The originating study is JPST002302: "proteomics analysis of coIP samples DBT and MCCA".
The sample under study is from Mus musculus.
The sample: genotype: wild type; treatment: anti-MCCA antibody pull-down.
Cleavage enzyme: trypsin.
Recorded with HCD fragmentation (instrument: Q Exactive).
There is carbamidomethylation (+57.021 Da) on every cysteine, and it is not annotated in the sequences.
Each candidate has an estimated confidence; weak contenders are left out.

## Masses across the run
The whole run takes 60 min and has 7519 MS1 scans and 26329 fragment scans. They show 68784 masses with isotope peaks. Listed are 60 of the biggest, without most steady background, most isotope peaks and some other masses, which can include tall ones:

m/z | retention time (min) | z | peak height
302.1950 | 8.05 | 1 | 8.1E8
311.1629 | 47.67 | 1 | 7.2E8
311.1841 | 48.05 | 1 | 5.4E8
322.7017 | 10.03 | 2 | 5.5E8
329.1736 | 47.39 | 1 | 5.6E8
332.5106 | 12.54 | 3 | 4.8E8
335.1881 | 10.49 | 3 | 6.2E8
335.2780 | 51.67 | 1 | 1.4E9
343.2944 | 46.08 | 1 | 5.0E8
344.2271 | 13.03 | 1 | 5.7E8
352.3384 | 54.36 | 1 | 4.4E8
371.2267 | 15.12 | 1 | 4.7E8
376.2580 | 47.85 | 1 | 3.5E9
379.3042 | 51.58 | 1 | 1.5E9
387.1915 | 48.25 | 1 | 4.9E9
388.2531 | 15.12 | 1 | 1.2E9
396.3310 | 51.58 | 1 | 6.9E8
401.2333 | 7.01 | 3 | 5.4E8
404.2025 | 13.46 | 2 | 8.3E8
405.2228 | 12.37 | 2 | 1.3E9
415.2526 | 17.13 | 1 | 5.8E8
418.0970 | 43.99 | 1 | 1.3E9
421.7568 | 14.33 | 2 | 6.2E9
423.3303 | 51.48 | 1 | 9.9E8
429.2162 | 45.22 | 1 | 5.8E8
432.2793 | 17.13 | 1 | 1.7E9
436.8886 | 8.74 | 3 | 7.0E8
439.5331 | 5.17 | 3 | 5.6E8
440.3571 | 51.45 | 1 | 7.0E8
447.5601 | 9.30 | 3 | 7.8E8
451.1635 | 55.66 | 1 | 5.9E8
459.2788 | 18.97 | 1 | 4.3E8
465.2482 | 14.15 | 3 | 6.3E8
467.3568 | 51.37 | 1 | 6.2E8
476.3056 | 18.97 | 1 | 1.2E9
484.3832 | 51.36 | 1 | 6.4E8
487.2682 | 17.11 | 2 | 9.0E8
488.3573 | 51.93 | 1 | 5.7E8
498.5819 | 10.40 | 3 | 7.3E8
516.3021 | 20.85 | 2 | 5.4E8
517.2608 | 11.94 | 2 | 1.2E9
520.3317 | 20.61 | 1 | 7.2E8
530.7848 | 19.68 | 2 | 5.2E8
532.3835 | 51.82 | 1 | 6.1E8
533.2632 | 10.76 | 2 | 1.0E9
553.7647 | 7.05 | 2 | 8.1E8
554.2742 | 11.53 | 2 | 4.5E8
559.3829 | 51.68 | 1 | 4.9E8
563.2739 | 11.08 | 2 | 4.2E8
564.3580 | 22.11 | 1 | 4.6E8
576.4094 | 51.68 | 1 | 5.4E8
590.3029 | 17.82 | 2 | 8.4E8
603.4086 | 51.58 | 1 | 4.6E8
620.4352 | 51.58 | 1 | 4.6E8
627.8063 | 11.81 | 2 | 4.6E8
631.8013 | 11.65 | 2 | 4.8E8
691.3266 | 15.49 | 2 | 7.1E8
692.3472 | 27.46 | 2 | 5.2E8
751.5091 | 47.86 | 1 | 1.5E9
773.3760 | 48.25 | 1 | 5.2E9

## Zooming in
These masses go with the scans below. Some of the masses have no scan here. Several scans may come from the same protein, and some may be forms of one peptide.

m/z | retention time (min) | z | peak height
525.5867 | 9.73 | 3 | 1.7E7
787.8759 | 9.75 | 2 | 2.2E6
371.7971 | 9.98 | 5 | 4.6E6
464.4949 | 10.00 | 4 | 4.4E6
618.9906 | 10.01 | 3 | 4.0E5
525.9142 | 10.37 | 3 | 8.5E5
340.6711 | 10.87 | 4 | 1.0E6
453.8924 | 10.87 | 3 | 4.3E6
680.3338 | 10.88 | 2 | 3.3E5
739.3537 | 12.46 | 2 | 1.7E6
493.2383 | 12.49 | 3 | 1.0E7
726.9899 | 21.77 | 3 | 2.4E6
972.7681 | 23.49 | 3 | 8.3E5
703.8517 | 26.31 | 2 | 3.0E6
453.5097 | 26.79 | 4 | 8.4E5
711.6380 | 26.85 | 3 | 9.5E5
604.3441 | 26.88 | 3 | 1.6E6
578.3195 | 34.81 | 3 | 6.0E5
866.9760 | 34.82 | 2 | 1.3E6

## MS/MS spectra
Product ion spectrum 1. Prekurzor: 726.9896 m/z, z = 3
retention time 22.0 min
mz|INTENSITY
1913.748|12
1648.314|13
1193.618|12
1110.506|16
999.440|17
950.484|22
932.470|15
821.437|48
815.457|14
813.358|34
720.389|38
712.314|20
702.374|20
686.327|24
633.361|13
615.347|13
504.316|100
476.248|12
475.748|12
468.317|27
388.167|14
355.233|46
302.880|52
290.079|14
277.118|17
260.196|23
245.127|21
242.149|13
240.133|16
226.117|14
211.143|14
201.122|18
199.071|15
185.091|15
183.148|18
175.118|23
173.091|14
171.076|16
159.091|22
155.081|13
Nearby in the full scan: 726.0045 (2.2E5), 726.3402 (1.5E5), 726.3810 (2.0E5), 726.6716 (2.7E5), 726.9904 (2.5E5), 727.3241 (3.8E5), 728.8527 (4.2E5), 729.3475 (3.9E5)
Best match: EKDTM(ox)ATFECETSEPFIK, 0.90
Peak annotations: b2-H2O = 240.133; y2 = 260.196; b7-H2O++ = 388.167; y8++ = 475.748; y8++ iso1 = 476.248; y4 = 504.316; y5-H2O = 615.347; y5 = 633.361; y6-H2O = 702.374; y6 = 720.389; y7 = 821.437; y8-H2O = 932.470; y8 = 950.484; y9 = 1110.506

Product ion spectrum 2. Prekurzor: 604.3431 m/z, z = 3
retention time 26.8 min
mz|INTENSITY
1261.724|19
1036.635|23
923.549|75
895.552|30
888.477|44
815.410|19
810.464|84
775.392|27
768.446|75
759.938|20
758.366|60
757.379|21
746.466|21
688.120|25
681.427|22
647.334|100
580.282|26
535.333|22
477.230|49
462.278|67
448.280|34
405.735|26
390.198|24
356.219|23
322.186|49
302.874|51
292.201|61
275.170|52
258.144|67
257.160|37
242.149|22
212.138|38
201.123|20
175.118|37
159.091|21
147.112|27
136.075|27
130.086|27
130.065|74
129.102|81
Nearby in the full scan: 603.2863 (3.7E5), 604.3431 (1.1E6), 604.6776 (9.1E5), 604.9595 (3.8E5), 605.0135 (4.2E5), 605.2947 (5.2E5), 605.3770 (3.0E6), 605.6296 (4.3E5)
Best match: M(ox)KPRPIAILQGLSDQK, 0.99
Peak annotations: y1-H2O = 129.102; y1-NH3 = 130.086; y1 = 147.112; int(LS) = 201.123; b2-CH4SO = 212.138; int(LQ) = 242.149; y2-H2O = 257.160; y2-NH3 = 258.144; y2 = 275.170; y3 = 390.198; b7++ = 405.735; b8++ = 462.278; y4 = 477.230; int(PRPIA) = 535.333; y6 = 647.334; b7-CH4SO = 746.466; y7-H2O = 757.379; y7-NH3 = 758.366; y14++ = 768.446; y7 = 775.392; b7 = 810.464; y8 = 888.477; a8 = 895.552; b8 = 923.549; b9 = 1036.635

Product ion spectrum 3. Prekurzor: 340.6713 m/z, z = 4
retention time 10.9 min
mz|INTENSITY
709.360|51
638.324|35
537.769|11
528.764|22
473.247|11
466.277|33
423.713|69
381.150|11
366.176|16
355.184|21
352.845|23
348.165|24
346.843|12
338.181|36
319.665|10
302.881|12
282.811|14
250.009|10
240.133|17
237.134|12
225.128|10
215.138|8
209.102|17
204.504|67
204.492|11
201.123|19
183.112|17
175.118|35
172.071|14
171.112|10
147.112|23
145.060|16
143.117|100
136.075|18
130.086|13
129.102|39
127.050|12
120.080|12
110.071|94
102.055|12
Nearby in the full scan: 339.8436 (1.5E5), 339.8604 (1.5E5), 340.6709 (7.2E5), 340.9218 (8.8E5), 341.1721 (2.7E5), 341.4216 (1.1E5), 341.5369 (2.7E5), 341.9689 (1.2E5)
Best match: DGIEVHAGDKYR, 0.99
Peak annotations: E immonium = 102.055; H immonium = 110.071; Y immonium = 136.075; int(GI-CO) = 143.117; a2 = 145.060; int(GI) = 171.112; y1 = 175.118; int(HA) = 209.102; y3-NH3++ = 225.128; int(VH) = 237.134; y7+++ = 282.811; y5++ = 319.665; y2 = 338.181; int(EVH-H2O) = 348.165; y6++ = 355.184; int(EVH) = 366.176; int(HAGD) = 381.150; y7++ = 423.713; y3 = 466.277; y8++ = 473.247; y9-H2O++ = 528.764; y9++ = 537.769; y5 = 638.324; y6 = 709.360

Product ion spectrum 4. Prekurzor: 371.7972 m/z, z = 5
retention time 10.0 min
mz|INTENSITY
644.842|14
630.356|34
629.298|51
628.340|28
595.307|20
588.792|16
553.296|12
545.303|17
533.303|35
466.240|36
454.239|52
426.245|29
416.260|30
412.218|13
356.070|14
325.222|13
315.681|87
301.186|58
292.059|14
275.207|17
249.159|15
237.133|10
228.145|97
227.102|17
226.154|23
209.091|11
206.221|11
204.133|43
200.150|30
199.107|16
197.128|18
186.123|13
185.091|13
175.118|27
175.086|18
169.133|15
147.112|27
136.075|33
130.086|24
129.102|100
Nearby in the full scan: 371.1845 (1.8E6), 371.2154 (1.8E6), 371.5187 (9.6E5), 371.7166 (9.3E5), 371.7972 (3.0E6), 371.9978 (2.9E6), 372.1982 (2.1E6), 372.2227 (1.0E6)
Best match: RAPEPKPEFHVHEPGK, 0.99
Peak annotations: y1-H2O = 129.102; y1-NH3 = 130.086; y1 = 147.112; y2-H2O = 186.123; a2 = 200.150; y2 = 204.133; b2 = 228.145; y3 = 301.186; y4-H2O = 412.218; a4 = 426.245; b4 = 454.239; y10++ = 588.792; b10++ = 595.307; b11++ = 644.842

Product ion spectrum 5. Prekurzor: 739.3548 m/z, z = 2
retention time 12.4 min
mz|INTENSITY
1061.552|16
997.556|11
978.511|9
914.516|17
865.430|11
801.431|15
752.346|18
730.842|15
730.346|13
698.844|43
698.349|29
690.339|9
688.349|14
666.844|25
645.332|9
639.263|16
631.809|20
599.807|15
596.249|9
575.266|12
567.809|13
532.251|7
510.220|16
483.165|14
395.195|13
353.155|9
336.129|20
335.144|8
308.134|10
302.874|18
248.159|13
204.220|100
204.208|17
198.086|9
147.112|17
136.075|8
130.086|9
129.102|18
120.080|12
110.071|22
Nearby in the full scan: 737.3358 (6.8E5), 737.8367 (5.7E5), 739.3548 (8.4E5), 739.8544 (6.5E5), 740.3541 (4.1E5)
Best match: QSHM(ox)LLIEDM(ox)TK, 0.99
Peak annotations: H immonium = 110.071; y1-H2O = 129.102; y1-NH3 = 130.086; y1 = 147.112; b2-H2O = 198.086; y2 = 248.159; b3-H2O = 335.144; b3-NH3 = 336.129; b3 = 353.155; y3 = 395.195; b4-NH3 = 483.165; y4 = 510.220; y5-CH4SO = 575.266; b5-NH3 = 596.249; y10-CH4SO++ = 599.807; y10++ = 631.809; y5 = 639.263; y6-CH4SO = 688.349; parent-H2O++ = 730.346; parent-NH3++ = 730.842; y6 = 752.346; y7-CH4SO = 801.431; y7 = 865.430; y8-CH4SO = 914.516; y8 = 978.511; y9-CH4SO = 1061.552

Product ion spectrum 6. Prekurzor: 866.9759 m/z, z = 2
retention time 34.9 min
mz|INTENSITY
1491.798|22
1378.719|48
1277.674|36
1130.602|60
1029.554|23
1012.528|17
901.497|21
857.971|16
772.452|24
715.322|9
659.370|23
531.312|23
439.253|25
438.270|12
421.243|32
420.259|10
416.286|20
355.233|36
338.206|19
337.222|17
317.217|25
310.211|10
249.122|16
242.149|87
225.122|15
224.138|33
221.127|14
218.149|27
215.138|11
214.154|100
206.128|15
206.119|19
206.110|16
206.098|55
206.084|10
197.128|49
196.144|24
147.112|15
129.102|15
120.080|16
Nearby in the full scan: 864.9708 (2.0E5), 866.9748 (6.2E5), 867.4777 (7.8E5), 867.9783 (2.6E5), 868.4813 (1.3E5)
Best match: QLITFTQELQDVVAK, 0.99
Peak annotations: F immonium = 120.080; y1-H2O = 129.102; y1 = 147.112; int(IT-H2O) = 197.128; a2 = 214.154; int(IT) = 215.138; y2 = 218.149; int(TF-CO) = 221.127; b2-H2O = 224.138; b2-NH3 = 225.122; b2 = 242.149; int(TF) = 249.122; y3 = 317.217; b3-H2O = 337.222; b3-NH3 = 338.206; b3 = 355.233; y4 = 416.286; b4-H2O = 438.270; b4-NH3 = 439.253; y5 = 531.312; y6 = 659.370; y7 = 772.452; parent-H2O++ = 857.971; y8 = 901.497; y9-NH3 = 1012.528; y9 = 1029.554; y10 = 1130.602; y11 = 1277.674; y12 = 1378.719; y13 = 1491.798

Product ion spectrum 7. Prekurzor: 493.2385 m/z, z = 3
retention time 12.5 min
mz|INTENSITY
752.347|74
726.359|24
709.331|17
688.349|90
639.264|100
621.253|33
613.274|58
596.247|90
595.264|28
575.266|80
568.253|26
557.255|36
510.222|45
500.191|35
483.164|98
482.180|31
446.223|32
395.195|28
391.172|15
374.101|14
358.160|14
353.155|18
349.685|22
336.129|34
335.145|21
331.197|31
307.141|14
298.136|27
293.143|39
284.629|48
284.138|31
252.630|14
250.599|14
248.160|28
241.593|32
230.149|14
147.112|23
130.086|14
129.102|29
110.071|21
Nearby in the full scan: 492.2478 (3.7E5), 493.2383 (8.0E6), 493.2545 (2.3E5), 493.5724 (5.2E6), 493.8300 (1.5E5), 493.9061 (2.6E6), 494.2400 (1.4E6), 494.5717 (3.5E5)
The same neutral mass as scan 5, at another charge and at about the same time. The peaks in common include scan 5's b3, y1, y2, y3, y4, y5 and y6.
Best match: QSHM(ox)LLIEDM(ox)TK, 0.99
Peak annotations: H immonium = 110.071; y1-H2O = 129.102; y1-NH3 = 130.086; y1 = 147.112; y2-H2O = 230.149; b4-H2O++ = 241.593; y2 = 248.160; b4++ = 250.599; b5-H2O++ = 298.136; b5++ = 307.141; y3-CH4SO = 331.197; b3-H2O = 335.145; b3-NH3 = 336.129; b3 = 353.155; int(IED) = 358.160; y3 = 395.195; y4-CH4SO = 446.223; b4-H2O = 482.180; b4-NH3 = 483.164; b4 = 500.191; y4 = 510.222; y5-CH4SO = 575.266; b5-H2O = 595.264; b5-NH3 = 596.247; b5 = 613.274; y5-H2O = 621.253; y5 = 639.264; y6-CH4SO = 688.349; b6-NH3 = 709.331; b6 = 726.359; y6 = 752.347

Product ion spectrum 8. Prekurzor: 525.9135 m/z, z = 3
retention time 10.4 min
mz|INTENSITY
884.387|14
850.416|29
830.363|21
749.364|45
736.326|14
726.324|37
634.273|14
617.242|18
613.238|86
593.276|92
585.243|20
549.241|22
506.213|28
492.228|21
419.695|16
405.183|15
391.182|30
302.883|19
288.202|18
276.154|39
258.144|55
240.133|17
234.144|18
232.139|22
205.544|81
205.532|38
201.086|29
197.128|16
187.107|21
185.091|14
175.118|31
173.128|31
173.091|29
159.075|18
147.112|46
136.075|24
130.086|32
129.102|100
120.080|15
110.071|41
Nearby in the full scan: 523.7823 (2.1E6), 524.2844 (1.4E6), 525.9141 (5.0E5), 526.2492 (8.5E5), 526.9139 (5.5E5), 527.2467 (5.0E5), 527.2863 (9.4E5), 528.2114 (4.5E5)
Best match: M(ox)AHEGALTGVTTDQ(deam)K, 0.98
Peak annotations: H immonium = 110.071; y1-H2O = 129.102; y1-NH3 = 130.086; y1 = 147.112; int(TG) = 159.075; y2-H2O = 258.144; y2 = 276.154; y3 = 391.182; b8-H2O++ = 405.183; y4 = 492.228; b6-CH4SO = 549.241; a6 = 585.243; y5 = 593.276; b6 = 613.238; b7 = 726.324; y7 = 749.364; y8 = 850.416; b9 = 884.387

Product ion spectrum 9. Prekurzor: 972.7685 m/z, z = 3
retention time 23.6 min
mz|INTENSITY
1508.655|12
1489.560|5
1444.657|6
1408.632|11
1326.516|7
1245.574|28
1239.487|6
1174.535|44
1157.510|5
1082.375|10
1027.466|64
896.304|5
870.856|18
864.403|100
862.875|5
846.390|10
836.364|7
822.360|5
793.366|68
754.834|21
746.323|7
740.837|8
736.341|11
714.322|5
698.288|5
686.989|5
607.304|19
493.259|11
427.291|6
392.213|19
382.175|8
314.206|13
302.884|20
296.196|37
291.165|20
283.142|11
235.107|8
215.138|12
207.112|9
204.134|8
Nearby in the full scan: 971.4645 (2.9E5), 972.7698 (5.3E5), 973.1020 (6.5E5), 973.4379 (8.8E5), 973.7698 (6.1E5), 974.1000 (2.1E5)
Best match: LTVLNM(ox)M(ox)KDDEGEYAFYAGENTTSGK, 0.99
Peak annotations: y2 = 204.134; int(YA-CO) = 207.112; b2 = 215.138; int(YA) = 235.107; y3 = 291.165; b3-H2O = 296.196; b3 = 314.206; int(YAF) = 382.175; y4 = 392.213; b4 = 427.291; y5 = 493.259; y6 = 607.304; y7 = 736.341; b13-NH3++ = 746.323; b13++ = 754.834; y8 = 793.366; b14++ = 836.364; y9-H2O = 846.390; b15-H2O++ = 862.875; y9 = 864.403; y10 = 1027.466; y11-NH3 = 1157.510; y11 = 1174.535; y12 = 1245.574; y13 = 1408.632; b13-CH4SO = 1444.657; b13 = 1508.655

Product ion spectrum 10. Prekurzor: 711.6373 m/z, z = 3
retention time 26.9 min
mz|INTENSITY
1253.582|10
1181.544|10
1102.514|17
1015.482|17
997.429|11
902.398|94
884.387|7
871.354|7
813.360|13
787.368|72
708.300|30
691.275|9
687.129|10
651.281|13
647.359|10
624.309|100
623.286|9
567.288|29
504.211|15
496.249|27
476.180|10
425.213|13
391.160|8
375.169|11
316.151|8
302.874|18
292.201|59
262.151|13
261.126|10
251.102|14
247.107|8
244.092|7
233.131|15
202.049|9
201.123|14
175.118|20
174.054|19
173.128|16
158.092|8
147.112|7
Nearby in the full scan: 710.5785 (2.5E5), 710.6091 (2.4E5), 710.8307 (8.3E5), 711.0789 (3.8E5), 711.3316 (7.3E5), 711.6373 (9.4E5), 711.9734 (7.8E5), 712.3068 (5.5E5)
Best match: M(ox)INEFGYCSLDYGAAYSR, 0.99
Peak annotations: y1-NH3 = 158.092; int(SL-CO) = 173.128; y1 = 175.118; int(SL) = 201.123; a2 = 233.131; int(NE) = 244.092; int(YS) = 251.102; b2 = 261.126; y2 = 262.151; int(SLD) = 316.151; b3 = 375.169; int(NEF) = 391.160; y3 = 425.213; int(CSLD) = 476.180; y4 = 496.249; b4 = 504.211; y5 = 567.288; a5 = 623.286; y6 = 624.309; b5 = 651.281; b6-NH3 = 691.275; b6 = 708.300; y7 = 787.368; y8-H2O = 884.387; y8 = 902.398; y9 = 1015.482; y10 = 1102.514

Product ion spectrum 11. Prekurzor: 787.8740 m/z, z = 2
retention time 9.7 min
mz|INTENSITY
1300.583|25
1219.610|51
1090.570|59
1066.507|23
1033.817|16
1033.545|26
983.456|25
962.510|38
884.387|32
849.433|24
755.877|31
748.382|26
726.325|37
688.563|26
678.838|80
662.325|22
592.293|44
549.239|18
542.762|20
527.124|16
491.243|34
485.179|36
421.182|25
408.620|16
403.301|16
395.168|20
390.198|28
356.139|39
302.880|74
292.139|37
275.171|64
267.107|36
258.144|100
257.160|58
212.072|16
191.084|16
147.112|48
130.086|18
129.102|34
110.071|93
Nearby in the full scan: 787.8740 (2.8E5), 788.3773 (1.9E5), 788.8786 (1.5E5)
Relative to scan 8, this peptide measures about 0.99 Da lighter. The peaks in common include that scan's b7, b9 and y1. Shifted by that mass: that scan's y2 to 275.171, y3 to 390.198, y4 to 491.243, y5 to 592.293, y7 to 748.382.
Best match: M(ox)AHEGALTGVTTDQK, 0.99
Peak annotations: H immonium = 110.071; y1-H2O = 129.102; y1-NH3 = 130.086; y1 = 147.112; a2 = 191.084; y2-H2O = 257.160; y2-NH3 = 258.144; int(HE) = 267.107; y2 = 275.171; b3-CH4SO = 292.139; b3 = 356.139; y3 = 390.198; int(AHEG) = 395.168; b4-CH4SO = 421.182; b4 = 485.179; y4 = 491.243; b11++ = 542.762; b6-CH4SO = 549.239; y5 = 592.293; b7-CH4SO = 662.325; y13++ = 678.838; b7 = 726.325; y7 = 748.382; parent-CH4SO++ = 755.877; y8 = 849.433; b9 = 884.387; y9 = 962.510; b10 = 983.456; y10 = 1033.545; b11-H2O = 1066.507; y11 = 1090.570; y12 = 1219.610; b13 = 1300.583

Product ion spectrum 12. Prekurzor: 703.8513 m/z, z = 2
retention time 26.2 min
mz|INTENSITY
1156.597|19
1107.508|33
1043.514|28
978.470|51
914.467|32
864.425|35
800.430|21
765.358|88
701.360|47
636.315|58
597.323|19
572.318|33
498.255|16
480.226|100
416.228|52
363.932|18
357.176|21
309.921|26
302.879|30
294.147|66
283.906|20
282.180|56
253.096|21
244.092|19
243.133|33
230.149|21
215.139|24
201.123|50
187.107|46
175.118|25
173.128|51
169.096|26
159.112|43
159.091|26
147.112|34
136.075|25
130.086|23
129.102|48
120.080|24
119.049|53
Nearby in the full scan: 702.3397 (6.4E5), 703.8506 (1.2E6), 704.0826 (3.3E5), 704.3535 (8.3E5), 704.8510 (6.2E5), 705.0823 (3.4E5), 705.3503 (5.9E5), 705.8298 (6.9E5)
Best match: VSLENVEGVWM(ox)K, 0.99
Peak annotations: y1-H2O = 129.102; y1-NH3 = 130.086; y1 = 147.112; W immonium = 159.091; a2 = 159.112; b2-H2O = 169.096; int(SL-CO) = 173.128; b2 = 187.107; int(SL) = 201.123; int(LE-CO) = 215.139; y2-CH4SO = 230.149; int(LE) = 243.133; int(EN) = 244.092; b3-H2O = 282.180; y2 = 294.147; int(LEN) = 357.176; y3-CH4SO = 416.228; y3 = 480.226; y5-CH4SO = 572.318; y5 = 636.315; y6-CH4SO = 701.360; y6 = 765.358; y7-CH4SO = 800.430; y7 = 864.425; y8-CH4SO = 914.467; y8 = 978.470; y9-CH4SO = 1043.514; y9 = 1107.508; y10-CH4SO = 1156.597

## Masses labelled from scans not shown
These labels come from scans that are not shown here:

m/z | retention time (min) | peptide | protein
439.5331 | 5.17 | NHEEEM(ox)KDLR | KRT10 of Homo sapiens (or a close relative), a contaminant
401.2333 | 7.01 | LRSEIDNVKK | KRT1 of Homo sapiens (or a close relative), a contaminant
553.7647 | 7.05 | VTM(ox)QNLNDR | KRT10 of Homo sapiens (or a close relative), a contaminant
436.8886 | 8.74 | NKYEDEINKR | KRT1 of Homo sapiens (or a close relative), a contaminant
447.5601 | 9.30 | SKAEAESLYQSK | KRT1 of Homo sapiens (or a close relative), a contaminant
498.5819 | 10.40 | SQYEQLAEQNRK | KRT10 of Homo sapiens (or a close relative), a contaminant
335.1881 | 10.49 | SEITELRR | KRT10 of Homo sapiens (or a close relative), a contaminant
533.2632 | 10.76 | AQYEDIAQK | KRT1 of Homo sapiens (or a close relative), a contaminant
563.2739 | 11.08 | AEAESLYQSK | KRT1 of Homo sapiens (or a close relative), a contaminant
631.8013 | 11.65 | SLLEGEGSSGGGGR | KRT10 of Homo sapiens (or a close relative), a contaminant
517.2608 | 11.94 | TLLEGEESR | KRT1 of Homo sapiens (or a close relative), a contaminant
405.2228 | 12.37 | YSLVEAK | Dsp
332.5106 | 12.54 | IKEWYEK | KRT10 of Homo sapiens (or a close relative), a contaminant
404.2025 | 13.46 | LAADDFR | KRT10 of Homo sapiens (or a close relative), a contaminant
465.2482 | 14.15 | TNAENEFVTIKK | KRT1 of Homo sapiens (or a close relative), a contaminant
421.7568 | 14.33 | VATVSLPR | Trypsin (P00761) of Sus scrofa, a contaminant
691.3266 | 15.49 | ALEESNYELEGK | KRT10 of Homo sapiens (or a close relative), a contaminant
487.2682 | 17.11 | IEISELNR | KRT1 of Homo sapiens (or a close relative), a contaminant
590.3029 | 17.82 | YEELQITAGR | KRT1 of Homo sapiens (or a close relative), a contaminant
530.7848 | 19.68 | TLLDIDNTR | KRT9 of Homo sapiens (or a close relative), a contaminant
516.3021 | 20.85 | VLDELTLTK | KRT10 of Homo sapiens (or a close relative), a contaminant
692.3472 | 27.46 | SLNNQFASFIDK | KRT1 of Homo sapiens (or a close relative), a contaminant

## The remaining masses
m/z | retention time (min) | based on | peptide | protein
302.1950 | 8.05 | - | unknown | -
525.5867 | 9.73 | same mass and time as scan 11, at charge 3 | M(ox)AHEGALTGVTTDQK | Ttn
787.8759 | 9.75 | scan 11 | M(ox)AHEGALTGVTTDQK | Ttn
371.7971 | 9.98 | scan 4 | RAPEPKPEFHVHEPGK | Ttn
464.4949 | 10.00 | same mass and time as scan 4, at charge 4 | RAPEPKPEFHVHEPGK | Ttn
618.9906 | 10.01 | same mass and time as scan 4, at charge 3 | RAPEPKPEFHVHEPGK | Ttn
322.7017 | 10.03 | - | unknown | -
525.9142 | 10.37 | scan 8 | M(ox)AHEGALTGVTTDQ(deam)K | Ttn
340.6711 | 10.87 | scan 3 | DGIEVHAGDKYR | Ttn
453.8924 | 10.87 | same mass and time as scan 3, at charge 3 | DGIEVHAGDKYR | Ttn
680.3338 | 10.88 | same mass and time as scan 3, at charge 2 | DGIEVHAGDKYR | Ttn
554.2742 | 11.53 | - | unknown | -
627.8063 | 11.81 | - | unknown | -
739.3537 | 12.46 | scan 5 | QSHM(ox)LLIEDM(ox)TK | Ttn
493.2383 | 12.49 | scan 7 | QSHM(ox)LLIEDM(ox)TK | Ttn
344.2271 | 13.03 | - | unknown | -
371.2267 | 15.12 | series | likely a PEG-type polymer or detergent, one of a series with steps of C2H4O | -
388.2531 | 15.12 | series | likely a PEG-type polymer or detergent, one of a series with steps of C2H4O | -
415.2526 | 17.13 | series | likely a PEG-type polymer or detergent, one of a series with steps of C2H4O | -
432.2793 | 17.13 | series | likely a PEG-type polymer or detergent, one of a series with steps of C2H4O | -
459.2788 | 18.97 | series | likely a PEG-type polymer or detergent, one of a series with steps of C2H4O | -
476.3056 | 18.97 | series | likely a PEG-type polymer or detergent, one of a series with steps of C2H4O | -
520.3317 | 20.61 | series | likely a PEG-type polymer or detergent, one of a series with steps of C2H4O | -
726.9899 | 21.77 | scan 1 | EKDTM(ox)ATFECETSEPFIK | Ttn
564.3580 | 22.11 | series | likely a PEG-type polymer or detergent, one of a series with steps of C2H4O | -
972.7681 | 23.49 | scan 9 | LTVLNM(ox)M(ox)KDDEGEYAFYAGENTTSGK | Ttn
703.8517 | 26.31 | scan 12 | VSLENVEGVWM(ox)K | Ttn
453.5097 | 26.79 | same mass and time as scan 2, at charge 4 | M(ox)KPRPIAILQGLSDQK | Ttn
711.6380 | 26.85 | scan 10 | M(ox)INEFGYCSLDYGAAYSR | Ttn
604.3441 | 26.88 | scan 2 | M(ox)KPRPIAILQGLSDQK | Ttn
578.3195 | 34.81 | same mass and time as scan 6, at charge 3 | QLITFTQELQDVVAK | Ttn
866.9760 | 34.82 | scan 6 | QLITFTQELQDVVAK | Ttn
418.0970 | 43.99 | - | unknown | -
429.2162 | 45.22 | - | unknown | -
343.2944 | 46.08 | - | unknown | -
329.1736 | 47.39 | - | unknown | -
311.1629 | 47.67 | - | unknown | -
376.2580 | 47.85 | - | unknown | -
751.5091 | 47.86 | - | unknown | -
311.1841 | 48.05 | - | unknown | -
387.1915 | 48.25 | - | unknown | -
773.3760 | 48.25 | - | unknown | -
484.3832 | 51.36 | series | likely a PEG-type polymer or detergent, one of a series with steps of C2H4O | -
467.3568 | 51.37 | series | likely a PEG-type polymer or detergent, one of a series with steps of C2H4O | -
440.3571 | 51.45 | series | likely a PEG-type polymer or detergent, one of a series with steps of C2H4O | -
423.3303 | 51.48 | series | likely a PEG-type polymer or detergent, one of a series with steps of C2H4O | -
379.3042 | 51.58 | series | likely a PEG-type polymer or detergent, one of a series with steps of C2H4O | -
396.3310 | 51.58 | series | likely a PEG-type polymer or detergent, one of a series with steps of C2H4O | -
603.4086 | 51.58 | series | likely a PEG-type polymer or detergent, one of a series with steps of C2H4O | -
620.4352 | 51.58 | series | likely a PEG-type polymer or detergent, one of a series with steps of C2H4O | -
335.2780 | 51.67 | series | likely a PEG-type polymer or detergent, one of a series with steps of C2H4O | -
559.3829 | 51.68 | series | likely a PEG-type polymer or detergent, one of a series with steps of C2H4O | -
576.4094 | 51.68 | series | likely a PEG-type polymer or detergent, one of a series with steps of C2H4O | -
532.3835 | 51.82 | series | likely a PEG-type polymer or detergent, one of a series with steps of C2H4O | -
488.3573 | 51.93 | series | likely a PEG-type polymer or detergent, one of a series with steps of C2H4O | -
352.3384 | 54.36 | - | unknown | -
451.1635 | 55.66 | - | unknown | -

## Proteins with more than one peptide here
- Scans 1, 2, 3, 4, 5, 6, 7, 8, 9, 10, 11 and 12: 10 peptides of Titin (Ttn, A2ASS6). These scans cover residues 1759-1776, 1828-1842, 1947-1962, 2178-2210, 2216-2227, 2357-2372, 2385-2396, 2414-2425 and 2595-2620 of its 35213 residues.